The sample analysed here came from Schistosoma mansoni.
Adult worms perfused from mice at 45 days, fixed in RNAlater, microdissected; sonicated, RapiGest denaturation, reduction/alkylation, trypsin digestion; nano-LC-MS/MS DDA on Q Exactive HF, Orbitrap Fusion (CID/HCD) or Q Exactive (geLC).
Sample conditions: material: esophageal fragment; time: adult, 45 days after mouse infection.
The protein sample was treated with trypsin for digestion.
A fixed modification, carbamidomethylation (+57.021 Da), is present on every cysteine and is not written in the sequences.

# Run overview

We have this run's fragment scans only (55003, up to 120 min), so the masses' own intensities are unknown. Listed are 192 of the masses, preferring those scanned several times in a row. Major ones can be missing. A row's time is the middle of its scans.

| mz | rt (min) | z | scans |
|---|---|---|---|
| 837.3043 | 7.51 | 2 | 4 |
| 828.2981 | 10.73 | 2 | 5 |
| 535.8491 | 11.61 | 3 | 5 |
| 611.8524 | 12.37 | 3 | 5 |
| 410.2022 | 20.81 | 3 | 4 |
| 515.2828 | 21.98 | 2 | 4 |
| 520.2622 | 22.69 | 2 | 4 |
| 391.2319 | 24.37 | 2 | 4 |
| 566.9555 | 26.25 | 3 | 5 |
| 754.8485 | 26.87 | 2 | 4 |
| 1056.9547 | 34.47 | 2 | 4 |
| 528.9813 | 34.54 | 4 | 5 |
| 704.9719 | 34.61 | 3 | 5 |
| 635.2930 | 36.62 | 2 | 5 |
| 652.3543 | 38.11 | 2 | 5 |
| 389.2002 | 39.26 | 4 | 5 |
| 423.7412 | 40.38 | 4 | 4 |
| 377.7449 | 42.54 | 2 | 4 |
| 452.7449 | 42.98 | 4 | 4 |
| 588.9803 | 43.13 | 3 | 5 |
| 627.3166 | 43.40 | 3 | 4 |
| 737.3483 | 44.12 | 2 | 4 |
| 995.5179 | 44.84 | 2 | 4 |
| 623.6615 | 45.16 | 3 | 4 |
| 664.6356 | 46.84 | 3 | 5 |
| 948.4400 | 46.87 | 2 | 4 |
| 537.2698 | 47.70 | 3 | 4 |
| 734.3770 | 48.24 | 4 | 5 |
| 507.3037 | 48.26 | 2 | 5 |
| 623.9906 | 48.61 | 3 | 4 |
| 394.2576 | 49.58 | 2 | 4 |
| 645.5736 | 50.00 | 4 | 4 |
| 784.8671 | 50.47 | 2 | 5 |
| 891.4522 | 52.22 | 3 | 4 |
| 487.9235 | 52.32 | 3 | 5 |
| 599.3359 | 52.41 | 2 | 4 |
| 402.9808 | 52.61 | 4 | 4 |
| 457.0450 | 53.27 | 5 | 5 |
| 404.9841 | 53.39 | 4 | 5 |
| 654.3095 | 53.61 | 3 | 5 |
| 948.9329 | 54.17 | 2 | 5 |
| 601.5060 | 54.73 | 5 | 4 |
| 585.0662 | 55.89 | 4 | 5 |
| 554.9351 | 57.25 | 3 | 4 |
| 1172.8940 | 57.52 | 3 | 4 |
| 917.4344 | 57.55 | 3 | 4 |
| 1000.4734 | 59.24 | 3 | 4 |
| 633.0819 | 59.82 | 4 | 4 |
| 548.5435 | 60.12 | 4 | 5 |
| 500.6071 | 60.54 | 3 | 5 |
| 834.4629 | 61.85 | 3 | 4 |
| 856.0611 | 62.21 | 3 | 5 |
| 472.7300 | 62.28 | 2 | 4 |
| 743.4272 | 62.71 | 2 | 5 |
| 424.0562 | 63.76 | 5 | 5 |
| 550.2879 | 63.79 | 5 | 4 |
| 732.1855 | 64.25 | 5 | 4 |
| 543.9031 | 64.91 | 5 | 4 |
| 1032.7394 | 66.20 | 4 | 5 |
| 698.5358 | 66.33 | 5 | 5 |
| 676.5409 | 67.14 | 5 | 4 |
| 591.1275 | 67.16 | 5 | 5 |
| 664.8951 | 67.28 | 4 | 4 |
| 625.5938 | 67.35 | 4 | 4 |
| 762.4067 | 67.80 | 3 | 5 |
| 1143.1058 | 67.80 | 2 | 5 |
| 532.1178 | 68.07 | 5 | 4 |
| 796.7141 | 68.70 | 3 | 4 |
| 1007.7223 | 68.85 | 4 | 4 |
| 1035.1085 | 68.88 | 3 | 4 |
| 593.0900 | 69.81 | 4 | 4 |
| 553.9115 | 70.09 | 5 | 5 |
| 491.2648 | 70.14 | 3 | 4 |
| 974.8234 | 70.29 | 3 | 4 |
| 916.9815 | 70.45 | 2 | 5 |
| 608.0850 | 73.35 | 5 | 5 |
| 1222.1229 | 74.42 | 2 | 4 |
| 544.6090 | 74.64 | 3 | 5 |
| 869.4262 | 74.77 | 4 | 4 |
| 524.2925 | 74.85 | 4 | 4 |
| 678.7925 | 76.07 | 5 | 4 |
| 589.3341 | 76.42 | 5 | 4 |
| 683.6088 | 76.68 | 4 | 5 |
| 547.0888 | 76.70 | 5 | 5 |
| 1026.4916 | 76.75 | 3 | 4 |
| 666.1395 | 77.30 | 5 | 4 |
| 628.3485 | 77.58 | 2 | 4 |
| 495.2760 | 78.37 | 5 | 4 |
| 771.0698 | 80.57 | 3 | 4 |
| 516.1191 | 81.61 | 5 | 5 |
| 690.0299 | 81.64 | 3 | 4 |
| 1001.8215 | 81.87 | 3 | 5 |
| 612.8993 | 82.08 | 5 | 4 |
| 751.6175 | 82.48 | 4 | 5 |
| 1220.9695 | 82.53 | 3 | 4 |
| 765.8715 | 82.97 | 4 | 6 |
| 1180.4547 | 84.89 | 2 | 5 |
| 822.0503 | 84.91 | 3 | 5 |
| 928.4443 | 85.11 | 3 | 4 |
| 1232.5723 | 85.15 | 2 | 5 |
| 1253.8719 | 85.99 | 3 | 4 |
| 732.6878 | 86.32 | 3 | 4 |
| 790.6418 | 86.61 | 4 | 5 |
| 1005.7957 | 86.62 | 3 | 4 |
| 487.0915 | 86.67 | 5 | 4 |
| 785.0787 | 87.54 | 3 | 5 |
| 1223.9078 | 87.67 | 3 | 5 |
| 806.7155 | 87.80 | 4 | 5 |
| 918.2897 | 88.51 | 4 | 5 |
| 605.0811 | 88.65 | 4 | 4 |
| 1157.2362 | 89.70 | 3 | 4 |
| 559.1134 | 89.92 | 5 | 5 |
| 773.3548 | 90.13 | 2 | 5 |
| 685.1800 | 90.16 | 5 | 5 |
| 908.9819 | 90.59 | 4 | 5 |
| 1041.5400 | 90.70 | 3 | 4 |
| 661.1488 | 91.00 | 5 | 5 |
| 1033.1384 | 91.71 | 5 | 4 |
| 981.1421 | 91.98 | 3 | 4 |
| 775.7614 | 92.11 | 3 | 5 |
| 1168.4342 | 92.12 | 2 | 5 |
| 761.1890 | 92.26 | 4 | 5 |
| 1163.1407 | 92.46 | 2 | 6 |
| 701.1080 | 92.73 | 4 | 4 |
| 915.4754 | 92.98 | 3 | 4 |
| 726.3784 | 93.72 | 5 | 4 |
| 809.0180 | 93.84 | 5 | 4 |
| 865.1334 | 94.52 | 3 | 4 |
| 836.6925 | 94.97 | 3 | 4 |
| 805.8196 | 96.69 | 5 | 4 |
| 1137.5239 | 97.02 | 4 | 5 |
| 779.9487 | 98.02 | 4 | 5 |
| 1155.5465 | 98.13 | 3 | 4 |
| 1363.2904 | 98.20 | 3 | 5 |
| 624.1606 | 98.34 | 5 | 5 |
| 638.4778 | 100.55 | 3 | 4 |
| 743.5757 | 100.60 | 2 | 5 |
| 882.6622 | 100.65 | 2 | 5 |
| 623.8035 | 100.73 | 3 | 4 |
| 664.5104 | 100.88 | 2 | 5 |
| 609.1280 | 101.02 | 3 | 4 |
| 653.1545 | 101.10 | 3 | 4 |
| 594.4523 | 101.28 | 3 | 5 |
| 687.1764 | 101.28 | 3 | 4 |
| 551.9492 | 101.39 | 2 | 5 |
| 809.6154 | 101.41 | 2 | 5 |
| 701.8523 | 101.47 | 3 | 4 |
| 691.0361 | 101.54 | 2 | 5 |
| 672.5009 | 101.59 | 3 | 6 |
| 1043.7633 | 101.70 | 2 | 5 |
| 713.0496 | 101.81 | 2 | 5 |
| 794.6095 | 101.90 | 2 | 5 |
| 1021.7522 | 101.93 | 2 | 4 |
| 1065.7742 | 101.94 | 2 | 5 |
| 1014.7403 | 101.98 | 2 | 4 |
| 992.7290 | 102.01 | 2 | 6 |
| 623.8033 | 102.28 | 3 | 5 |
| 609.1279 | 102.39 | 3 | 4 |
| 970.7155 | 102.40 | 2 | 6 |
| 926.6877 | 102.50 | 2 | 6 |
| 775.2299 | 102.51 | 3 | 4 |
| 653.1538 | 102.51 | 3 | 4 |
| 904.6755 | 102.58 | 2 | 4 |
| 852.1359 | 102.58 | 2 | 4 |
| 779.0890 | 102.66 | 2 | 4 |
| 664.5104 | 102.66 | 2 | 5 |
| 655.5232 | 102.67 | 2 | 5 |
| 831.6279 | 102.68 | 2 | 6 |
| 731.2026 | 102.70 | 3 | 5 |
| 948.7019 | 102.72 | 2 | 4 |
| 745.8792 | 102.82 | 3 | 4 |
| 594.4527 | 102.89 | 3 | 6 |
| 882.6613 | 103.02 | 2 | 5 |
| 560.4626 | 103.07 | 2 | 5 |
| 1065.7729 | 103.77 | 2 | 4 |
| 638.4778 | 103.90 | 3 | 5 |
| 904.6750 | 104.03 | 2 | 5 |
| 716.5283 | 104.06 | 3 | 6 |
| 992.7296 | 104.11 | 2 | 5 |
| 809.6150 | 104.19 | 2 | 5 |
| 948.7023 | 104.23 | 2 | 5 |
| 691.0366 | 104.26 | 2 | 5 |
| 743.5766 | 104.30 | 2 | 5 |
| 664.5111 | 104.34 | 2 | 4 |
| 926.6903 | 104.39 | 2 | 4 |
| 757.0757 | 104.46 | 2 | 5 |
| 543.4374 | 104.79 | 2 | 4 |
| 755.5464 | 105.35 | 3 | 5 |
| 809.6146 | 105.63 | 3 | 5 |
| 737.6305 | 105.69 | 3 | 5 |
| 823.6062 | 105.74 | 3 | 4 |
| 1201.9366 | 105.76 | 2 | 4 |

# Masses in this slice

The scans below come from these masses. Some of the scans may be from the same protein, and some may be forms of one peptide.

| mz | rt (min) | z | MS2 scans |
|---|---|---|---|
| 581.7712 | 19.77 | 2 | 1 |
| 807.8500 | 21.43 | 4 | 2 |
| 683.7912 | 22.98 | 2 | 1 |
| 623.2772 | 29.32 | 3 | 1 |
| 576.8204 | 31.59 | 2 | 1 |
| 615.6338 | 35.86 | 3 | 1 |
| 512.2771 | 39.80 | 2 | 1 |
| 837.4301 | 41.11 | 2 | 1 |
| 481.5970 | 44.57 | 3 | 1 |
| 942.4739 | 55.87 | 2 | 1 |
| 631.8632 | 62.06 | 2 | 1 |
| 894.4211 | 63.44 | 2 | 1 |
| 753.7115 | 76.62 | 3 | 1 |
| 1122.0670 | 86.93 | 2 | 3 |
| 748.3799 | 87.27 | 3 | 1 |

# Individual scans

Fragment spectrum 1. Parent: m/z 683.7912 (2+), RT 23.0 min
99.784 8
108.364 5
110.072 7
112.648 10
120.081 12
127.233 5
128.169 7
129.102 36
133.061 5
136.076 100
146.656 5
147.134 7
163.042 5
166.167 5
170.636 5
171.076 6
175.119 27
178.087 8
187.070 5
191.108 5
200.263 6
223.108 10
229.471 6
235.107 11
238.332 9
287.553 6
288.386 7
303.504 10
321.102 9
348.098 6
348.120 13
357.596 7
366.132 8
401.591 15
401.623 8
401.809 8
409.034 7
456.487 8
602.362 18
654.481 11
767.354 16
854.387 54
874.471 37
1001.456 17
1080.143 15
Call: YSDFSSTNSSGSK - 90%
From: SUN domain-containing protein (A0A5K4F203)
Peaks accounted for: 767.354 [y8], 854.387 [y9], 1001.456 [y10], 366.132 [b3], 129.102 [y1-H2O], 348.120 [b3-H2O], 223.108 [a2], 120.081 [imm. F], 136.076 [imm. Y]

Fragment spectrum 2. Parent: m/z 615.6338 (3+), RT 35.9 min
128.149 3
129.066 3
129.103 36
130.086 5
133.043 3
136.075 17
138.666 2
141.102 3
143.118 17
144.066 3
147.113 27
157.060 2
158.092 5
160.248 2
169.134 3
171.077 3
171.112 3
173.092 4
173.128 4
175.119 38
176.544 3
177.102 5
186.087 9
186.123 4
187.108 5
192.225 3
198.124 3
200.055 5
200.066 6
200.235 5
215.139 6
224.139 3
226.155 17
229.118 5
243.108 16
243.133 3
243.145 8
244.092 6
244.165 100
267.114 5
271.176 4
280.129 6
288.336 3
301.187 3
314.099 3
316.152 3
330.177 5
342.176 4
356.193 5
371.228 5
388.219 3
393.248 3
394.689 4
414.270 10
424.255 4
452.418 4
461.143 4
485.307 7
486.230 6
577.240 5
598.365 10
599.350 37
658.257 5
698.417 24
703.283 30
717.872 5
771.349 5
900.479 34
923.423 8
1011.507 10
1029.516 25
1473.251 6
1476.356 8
Call: ETNSTKPINTQEEEPK - 35%
From: FSA_C domain-containing protein (A0A3Q0KT98), if the peptide is right
Peaks accounted for: 147.113 [y1], 244.165 [y2], 187.108 [y3^2+], 316.152 [y5^2+], 129.103 [y1-H2O], 130.086 [y1-NH3], 226.155 [y2-H2O]

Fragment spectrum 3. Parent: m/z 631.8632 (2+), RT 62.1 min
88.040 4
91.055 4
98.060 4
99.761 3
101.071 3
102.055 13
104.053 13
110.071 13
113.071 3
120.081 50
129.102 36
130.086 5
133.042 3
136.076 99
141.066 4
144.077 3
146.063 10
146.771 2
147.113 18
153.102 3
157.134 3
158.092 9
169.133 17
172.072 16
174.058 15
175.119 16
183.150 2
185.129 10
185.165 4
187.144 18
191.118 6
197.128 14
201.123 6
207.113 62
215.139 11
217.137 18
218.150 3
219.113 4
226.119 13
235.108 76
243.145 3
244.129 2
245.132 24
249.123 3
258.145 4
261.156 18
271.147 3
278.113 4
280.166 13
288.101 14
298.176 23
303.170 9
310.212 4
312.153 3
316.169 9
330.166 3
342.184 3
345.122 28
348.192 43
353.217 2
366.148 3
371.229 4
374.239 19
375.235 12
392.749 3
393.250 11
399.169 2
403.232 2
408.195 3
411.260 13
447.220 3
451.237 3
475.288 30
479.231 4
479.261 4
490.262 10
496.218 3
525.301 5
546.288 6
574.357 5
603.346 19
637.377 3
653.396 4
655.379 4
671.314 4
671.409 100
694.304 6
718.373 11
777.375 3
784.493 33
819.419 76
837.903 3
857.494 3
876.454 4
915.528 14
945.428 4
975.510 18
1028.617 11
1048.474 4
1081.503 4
Call: YALMLPVTLNK - 99%
From: AP-2 complex subunit alpha (A0A3Q0KHN0)
Peaks accounted for: 147.113 [y1], 261.156 [y2], 374.239 [y3], 475.288 [y4], 574.357 [y5], 671.409 [y6], 784.493 [y7], 392.749 [y7^2+], 915.528 [y8], 1028.617 [y9], 235.108 [b2], 348.192 [b3], 479.231 [b4], 129.102 [y1-H2O], 130.086 [y1-NH3], 243.145 [y2-H2O], 244.129 [y2-NH3], 653.396 [y6-H2O], 207.113 [a2], 451.237 [a4], 157.134 [int(AL-CO)], 169.133 [int(PV-CO)], 185.129 [int(AL)], 187.144 [int(TL-CO)], 197.128 [int(PV)], 201.123 [int(VT)], 215.139 [int(TL)], 217.137 [int(LM-CO)], 245.132 [int(LM)], 280.166 [int(PVT-H2O)], 298.176 [int(PVT)], 310.212 [int(LPV)], 316.169 [int(ALM)], 342.184 [int(MLP)], 411.260 [int(LPVT)], 525.301 [int(PVTLN)], 104.053 [imm. M], 136.076 [imm. Y]

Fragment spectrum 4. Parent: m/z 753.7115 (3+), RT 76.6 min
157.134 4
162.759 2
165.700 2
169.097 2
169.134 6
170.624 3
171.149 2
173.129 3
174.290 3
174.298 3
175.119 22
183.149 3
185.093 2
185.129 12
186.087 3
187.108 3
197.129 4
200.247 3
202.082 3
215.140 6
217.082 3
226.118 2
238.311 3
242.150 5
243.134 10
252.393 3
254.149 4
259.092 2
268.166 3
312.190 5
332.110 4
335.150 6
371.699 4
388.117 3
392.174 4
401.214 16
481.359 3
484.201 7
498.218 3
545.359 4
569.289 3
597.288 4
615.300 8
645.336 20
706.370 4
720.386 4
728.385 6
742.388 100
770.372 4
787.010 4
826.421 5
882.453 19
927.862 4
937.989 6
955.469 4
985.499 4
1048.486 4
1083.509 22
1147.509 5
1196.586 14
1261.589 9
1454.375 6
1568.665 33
Call: IATDDVLATVLEEM(+15.99)PPFPER - 90%
From: AP-2 complex subunit alpha (A0A3Q0KHN0)
Peaks accounted for: 175.119 [y1], 401.214 [y3], 645.336 [y5], 742.388 [y6], 371.699 [y6^2+], 1147.509 [y9], 185.129 [b2], 615.300 [b6], 728.385 [b7], 1083.509 [y9-CH4SO], 268.166 [b3-H2O], 498.218 [b5-H2O], 597.288 [b6-H2O], 882.453 [b9-H2O], 157.134 [a2], 215.140 [int(LE-CO)], 217.082 [int(TD)], 243.134 [int(LE)], 259.092 [int(EE)], 332.110 [int(TDD)]

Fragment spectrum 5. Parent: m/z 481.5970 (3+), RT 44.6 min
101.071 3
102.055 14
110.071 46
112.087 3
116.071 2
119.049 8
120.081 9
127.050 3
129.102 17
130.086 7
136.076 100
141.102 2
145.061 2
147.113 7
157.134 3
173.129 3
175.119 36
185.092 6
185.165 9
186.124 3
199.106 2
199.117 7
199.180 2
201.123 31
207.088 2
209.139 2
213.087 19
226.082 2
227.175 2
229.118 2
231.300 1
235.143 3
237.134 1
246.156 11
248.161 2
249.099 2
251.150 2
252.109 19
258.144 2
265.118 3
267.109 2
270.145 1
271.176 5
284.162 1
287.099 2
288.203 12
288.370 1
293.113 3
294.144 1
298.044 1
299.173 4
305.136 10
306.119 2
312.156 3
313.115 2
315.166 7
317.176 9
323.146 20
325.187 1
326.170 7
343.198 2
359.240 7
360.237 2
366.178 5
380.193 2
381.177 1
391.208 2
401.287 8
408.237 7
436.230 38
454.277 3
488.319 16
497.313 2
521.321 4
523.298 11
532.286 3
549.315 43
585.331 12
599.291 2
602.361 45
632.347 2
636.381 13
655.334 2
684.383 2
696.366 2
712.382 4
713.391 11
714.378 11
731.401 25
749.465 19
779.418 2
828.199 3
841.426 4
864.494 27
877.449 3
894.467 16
Call: HNAILYENSLIR - 99%
From: AP-2 complex subunit alpha (A0A3Q0KHN0)
Peaks accounted for: 175.119 [y1], 288.203 [y2], 401.287 [y3], 488.319 [y4], 602.361 [y5], 731.401 [y6], 894.467 [y7], 252.109 [b2], 323.146 [b3], 436.230 [b4], 549.315 [b5], 712.382 [b6], 841.426 [b7], 271.176 [y2-NH3], 585.331 [y5-NH3], 713.391 [y6-H2O], 714.378 [y6-NH3], 877.449 [y7-NH3], 305.136 [b3-H2O], 306.119 [b3-NH3], 532.286 [b5-NH3], 408.237 [a4], 521.321 [a5], 684.383 [a6], 173.129 [int(SL-CO)], 199.180 [int(IL-CO)], 201.123 [int(SL)], 227.175 [int(IL)], 265.118 [int(YE-CO)], 293.113 [int(YE)], 299.173 [int(NAI)], 315.166 [int(NSL)], 102.055 [imm. E], 110.071 [imm. H], 112.087 [imm. R-NH3], 136.076 [imm. Y]

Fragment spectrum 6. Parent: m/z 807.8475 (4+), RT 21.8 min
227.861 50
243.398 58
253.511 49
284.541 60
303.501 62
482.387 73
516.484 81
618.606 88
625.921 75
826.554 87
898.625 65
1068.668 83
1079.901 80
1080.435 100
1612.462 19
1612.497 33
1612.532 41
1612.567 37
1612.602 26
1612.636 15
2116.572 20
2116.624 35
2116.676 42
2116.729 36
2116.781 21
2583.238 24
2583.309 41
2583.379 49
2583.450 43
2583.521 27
Call: unidentified

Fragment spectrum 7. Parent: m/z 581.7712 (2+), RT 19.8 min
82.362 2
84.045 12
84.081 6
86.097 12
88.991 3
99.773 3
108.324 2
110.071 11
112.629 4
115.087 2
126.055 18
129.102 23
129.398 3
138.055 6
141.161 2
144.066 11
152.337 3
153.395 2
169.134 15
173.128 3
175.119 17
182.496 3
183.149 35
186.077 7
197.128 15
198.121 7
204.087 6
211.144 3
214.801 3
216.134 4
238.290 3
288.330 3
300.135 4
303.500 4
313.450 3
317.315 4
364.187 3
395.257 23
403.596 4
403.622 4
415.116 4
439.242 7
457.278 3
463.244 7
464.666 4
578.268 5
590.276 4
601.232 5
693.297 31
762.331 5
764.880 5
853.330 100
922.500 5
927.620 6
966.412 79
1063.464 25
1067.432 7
Call: unassigned

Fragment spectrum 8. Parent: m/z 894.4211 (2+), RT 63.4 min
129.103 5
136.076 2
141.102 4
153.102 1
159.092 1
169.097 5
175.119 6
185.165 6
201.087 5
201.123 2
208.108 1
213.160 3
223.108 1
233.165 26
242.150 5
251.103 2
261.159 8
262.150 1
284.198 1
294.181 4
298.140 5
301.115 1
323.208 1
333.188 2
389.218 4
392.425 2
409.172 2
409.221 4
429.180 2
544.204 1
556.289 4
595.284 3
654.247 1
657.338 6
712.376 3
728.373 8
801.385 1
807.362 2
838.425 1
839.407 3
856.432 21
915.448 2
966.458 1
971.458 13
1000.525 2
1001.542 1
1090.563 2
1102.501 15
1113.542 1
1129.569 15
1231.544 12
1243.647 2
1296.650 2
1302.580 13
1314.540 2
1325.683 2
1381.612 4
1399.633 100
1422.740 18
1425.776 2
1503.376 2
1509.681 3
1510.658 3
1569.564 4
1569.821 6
Call: FLQPAEMDQATFFSR - 99%
From: AP-2 complex subunit alpha (A0A3Q0KHN0)
Peaks accounted for: 175.119 [y1], 262.150 [y2], 409.221 [y3], 556.289 [y4], 657.338 [y5], 728.373 [y6], 856.432 [y7], 971.458 [y8], 1102.501 [y9], 1231.544 [y10], 1302.580 [y11], 1399.633 [y12], 261.159 [b2], 389.218 [b3], 838.425 [y7-H2O], 839.407 [y7-NH3], 1381.612 [y12-H2O], 1510.658 [y13-NH3], 1509.681 [b13-NH3], 233.165 [a2], 141.102 [int(PA-CO)], 169.097 [int(PA)], 201.087 [int(AE)], 242.150 [int(LQ)], 298.140 [int(PAE)], 429.180 [int(PAEM)], 544.204 [int(PAEMD)]
Likely interfering peptide: LVENDAYAGLIVPPVPPKPDFDASR, 3+, precursor 894.14. Ions: 213.160 [b2], 333.188 [y3], 595.284 [y5], 807.362 [y7], 1129.569 [y10], 1325.683 [y12], 1422.740 [y13]

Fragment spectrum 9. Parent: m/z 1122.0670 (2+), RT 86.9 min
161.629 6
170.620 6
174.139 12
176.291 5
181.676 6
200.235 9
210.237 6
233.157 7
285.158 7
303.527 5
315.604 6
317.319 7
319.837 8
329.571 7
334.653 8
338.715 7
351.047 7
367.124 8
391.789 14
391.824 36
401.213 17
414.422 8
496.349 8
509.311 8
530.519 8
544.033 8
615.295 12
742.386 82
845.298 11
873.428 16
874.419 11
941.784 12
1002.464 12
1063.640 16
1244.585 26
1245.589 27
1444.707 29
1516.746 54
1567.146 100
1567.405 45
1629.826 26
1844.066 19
Compared with scan 4, this peptide measures about 15.99 Da lighter. Shared peaks include that scan's b6, y3 and y6.
Call: IATDDVLATVLEEMPPFPER - 90%
From: AP-2 complex subunit alpha (A0A3Q0KHN0)
Peaks accounted for: 401.213 [y3], 742.386 [y6], 873.428 [y7], 1002.464 [y8], 1244.585 [y10], 1444.707 [y12], 615.295 [b6], 1245.589 [y10 13C]

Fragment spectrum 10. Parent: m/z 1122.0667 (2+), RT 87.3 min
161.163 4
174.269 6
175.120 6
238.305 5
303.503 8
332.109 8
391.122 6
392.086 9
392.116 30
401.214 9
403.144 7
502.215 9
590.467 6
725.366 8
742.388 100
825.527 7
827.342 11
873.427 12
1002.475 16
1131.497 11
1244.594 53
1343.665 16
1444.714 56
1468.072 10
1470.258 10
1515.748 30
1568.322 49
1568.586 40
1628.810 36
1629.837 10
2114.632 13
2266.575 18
The same precursor as scan 9 and at about the same time. Shared peaks include that scan's y3, y6, y7, y8, y10 and y12.
Call: IATDDVLATVLEEMPPFPER - 99%
From: AP-2 complex subunit alpha (A0A3Q0KHN0)
Peaks accounted for: 175.120 [y1], 401.214 [y3], 742.388 [y6], 873.427 [y7], 1002.475 [y8], 1244.594 [y10], 1343.665 [y11], 1444.714 [y12], 1515.748 [y13], 725.366 [y6-NH3], 332.109 [int(TDD)], 403.144 [int(ATDD)]

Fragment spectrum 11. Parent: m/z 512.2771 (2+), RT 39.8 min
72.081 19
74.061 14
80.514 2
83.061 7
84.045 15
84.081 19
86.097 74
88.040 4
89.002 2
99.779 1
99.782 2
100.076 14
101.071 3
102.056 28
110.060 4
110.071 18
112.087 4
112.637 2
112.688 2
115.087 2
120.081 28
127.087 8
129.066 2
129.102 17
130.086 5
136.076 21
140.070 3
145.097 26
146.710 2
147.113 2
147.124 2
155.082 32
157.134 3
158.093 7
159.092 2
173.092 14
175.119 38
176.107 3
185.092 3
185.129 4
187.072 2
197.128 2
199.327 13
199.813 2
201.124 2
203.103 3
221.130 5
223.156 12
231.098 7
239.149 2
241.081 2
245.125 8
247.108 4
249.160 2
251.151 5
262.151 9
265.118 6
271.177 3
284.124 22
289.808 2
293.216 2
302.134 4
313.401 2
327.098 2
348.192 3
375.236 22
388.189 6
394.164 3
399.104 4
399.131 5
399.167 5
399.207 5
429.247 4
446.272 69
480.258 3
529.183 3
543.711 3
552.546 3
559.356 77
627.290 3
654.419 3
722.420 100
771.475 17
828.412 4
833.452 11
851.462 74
Call: ATEYLALSR - 99%
From: AP-2 complex subunit alpha (A0A3Q0KHN0)
Peaks accounted for: 175.119 [y1], 262.151 [y2], 375.236 [y3], 446.272 [y4], 559.356 [y5], 722.420 [y6], 851.462 [y7], 173.092 [b2], 302.134 [b3], 158.093 [y1-NH3], 245.125 [y2-NH3], 429.247 [y4-NH3], 271.177 [y5-H2O^2+], 833.452 [y7-H2O], 155.082 [b2-H2O], 284.124 [b3-H2O], 145.097 [a2], 157.134 [int(LA-CO)], 185.129 [int(LA)], 201.124 [int(LS)], 203.103 [int(TE-CO)], 231.098 [int(TE)], 348.192 [int(YLA)], 394.164 [int(TEY)], 74.061 [imm. T], 84.045 [imm. E-H2O], 86.097 [imm. L/I], 102.056 [imm. E], 112.087 [imm. R-NH3], 136.076 [imm. Y]

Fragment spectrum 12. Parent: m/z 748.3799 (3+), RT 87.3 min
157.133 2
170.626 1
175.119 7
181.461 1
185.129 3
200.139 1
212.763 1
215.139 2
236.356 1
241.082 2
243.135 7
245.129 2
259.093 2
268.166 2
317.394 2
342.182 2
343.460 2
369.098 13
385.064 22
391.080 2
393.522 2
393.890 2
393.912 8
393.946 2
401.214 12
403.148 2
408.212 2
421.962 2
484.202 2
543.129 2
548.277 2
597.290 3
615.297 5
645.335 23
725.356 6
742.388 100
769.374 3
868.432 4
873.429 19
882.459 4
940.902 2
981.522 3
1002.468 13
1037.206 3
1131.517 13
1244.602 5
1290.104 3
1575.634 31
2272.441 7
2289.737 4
The same neutral mass as scan 10, in a different charge state and at about the same time. Shared peaks include scan 10's y1, y3, y6, y7, y8 and y10.
Call: IATDDVLATVLEEMPPFPER - 99%
From: AP-2 complex subunit alpha (A0A3Q0KHN0)
Peaks accounted for: 175.119 [y1], 401.214 [y3], 548.277 [y4], 645.335 [y5], 742.388 [y6], 873.429 [y7], 1002.468 [y8], 1131.517 [y9], 1244.602 [y10], 185.129 [b2], 615.297 [b6], 725.356 [y6-NH3], 268.166 [b3-H2O], 597.290 [b6-H2O], 882.459 [b9-H2O], 981.522 [b10-H2O], 157.133 [a2], 215.139 [int(LE-CO)], 241.082 [int(EE-H2O)], 243.135 [int(LE)], 245.129 [int(PF)], 259.093 [int(EE)], 342.182 [int(PPF)], 403.148 [int(ATDD)]

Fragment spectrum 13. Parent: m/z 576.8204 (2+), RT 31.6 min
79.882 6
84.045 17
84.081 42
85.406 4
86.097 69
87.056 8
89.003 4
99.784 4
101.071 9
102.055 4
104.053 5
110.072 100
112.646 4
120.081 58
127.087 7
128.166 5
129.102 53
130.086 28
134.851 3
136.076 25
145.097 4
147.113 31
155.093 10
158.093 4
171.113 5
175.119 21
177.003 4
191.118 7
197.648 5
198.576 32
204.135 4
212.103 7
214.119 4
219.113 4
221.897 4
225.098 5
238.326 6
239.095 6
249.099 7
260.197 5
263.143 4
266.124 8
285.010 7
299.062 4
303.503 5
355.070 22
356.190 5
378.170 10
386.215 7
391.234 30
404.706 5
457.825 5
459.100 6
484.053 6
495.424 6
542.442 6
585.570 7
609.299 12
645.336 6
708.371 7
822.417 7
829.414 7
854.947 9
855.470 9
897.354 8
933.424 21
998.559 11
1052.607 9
Call: HQETIVNALK - 75%
From: AP-2 complex subunit alpha (A0A3Q0KHN0), if the peptide is right
Peaks accounted for: 147.113 [y1], 260.197 [y2], 266.124 [b2], 609.299 [b5], 708.371 [b6], 822.417 [b7], 129.102 [y1-H2O], 130.086 [y1-NH3], 998.559 [y9-NH3], 249.099 [b2-NH3], 84.045 [imm. E-H2O], 84.081 [imm. K-NH3], 86.097 [imm. L/I], 87.056 [imm. N], 101.071 [imm. Q], 102.055 [imm. E], 110.072 [imm. H]

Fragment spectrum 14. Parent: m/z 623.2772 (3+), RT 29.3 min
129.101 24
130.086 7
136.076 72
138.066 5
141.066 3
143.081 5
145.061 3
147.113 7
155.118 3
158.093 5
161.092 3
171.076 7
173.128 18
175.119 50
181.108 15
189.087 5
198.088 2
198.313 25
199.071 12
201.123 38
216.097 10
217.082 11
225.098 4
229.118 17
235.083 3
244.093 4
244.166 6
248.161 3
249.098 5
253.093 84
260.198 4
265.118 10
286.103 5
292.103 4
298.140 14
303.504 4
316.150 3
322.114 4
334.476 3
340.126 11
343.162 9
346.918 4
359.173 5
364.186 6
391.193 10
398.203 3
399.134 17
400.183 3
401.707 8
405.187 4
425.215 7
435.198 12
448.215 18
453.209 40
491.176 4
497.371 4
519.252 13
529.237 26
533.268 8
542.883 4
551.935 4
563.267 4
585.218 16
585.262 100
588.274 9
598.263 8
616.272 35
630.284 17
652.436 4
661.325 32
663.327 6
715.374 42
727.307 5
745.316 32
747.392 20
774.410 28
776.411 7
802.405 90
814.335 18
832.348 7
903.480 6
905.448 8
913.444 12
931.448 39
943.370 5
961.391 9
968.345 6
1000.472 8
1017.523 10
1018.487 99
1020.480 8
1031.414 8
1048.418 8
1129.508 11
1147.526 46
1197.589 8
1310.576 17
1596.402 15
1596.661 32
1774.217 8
Call: HDSKGSSDDTDGTFRSR - 45%
From: FSA_C domain-containing protein (A0A3Q0KT98), if the peptide is right
Peaks accounted for: 175.119 [y1], 585.262 [y10^2+], 253.093 [b2], 340.126 [b3], 814.335 [b8], 158.093 [y1-NH3], 235.083 [b2-H2O], 322.114 [b3-H2O], 225.098 [a2]

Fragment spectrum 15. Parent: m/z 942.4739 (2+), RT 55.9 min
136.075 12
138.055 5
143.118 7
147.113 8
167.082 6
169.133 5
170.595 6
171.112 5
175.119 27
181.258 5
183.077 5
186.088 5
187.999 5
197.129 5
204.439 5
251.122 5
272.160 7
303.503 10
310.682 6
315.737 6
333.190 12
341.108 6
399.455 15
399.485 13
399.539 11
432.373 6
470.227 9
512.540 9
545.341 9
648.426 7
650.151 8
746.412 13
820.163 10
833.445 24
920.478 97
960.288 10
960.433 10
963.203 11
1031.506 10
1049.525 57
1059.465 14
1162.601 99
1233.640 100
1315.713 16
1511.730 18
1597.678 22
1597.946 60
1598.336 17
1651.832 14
Call: TGLTDYALESSGGSIVGTR - 99%
From: SUN domain-containing protein (A0A5K4F203)
Peaks accounted for: 175.119 [y1], 333.190 [y3], 545.341 [y5], 746.412 [y8], 833.445 [y9], 920.478 [y10], 1049.525 [y11], 1162.601 [y12], 1233.640 [y13], 1511.730 [y15], 272.160 [b3], 1031.506 [y11-H2O], 470.227 [b5-H2O], 143.118 [int(GL-CO)], 171.112 [int(GL)], 136.075 [imm. Y]

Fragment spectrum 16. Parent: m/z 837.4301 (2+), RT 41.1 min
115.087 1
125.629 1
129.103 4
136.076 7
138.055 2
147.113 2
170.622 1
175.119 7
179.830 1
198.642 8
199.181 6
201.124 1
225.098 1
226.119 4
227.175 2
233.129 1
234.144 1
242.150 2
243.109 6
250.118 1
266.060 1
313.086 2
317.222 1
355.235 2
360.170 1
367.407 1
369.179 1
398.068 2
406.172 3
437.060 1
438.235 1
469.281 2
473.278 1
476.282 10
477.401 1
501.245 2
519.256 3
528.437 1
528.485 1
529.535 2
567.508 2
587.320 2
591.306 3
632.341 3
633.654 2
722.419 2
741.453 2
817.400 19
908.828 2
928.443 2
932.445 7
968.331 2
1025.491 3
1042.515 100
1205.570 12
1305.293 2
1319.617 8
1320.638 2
Call: LLQNYPQPEDTTVR - 99%
From: AP-2 complex subunit alpha (A0A3Q0KHN0)
Peaks accounted for: 175.119 [y1], 476.282 [y4], 591.306 [y5], 817.400 [y7], 1042.515 [y9], 1205.570 [y10], 1319.617 [y11], 227.175 [b2], 355.235 [b3], 469.281 [b4], 632.341 [b5], 928.443 [y8-NH3], 1025.491 [y9-NH3], 199.181 [a2], 201.124 [int(TV)], 226.119 [int(PQ)], 242.150 [int(LQ)], 243.109 [int(QN)], 406.172 [int(QNY)], 519.256 [int(LQNY)], 136.076 [imm. Y]

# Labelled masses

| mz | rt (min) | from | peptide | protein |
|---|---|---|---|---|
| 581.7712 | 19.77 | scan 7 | unknown | - |
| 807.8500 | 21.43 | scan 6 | unknown | - |
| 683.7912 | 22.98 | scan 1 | YSDFSSTNSSGSK | SUN domain-containing protein (A0A5K4F203) |
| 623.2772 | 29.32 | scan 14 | HDSKGSSDDTDGTFRSR (only a guess) | FSA_C domain-containing protein (A0A3Q0KT98), if the peptide is right |
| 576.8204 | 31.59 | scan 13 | HQETIVNALK (uncertain) | AP-2 complex subunit alpha (A0A3Q0KHN0), if the peptide is right |
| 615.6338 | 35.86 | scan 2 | ETNSTKPINTQEEEPK (only a guess) | FSA_C domain-containing protein (A0A3Q0KT98), if the peptide is right |
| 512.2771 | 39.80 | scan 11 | ATEYLALSR | AP-2 complex subunit alpha (A0A3Q0KHN0) |
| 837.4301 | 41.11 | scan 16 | LLQNYPQPEDTTVR | AP-2 complex subunit alpha (A0A3Q0KHN0) |
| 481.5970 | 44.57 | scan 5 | HNAILYENSLIR | AP-2 complex subunit alpha (A0A3Q0KHN0) |
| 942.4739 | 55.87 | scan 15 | TGLTDYALESSGGSIVGTR | SUN domain-containing protein (A0A5K4F203) |
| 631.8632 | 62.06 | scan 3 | YALMLPVTLNK | AP-2 complex subunit alpha (A0A3Q0KHN0) |
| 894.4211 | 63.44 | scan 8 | FLQPAEMDQATFFSR | AP-2 complex subunit alpha (A0A3Q0KHN0) |
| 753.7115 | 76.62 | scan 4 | IATDDVLATVLEEM(+15.99)PPFPER | AP-2 complex subunit alpha (A0A3Q0KHN0) |
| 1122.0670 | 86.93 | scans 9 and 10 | IATDDVLATVLEEMPPFPER | AP-2 complex subunit alpha (A0A3Q0KHN0) |
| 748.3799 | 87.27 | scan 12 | IATDDVLATVLEEMPPFPER | AP-2 complex subunit alpha (A0A3Q0KHN0) |

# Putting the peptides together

- Scans 1 and 15: 2 peptides of SUN domain-containing protein (A0A5K4F203). These scans cover residues 128-140 and 955-973 of its 1126 residues.
- Scans 3, 4, 5, 8, 9, 10, 11, 12 and 16: 6 peptides of AP-2 complex subunit alpha (A0A3Q0KHN0). These scans cover residues 263-276, 579-607, 718-729 and 825-850 of its 949 residues. Scan 13 may belong here too.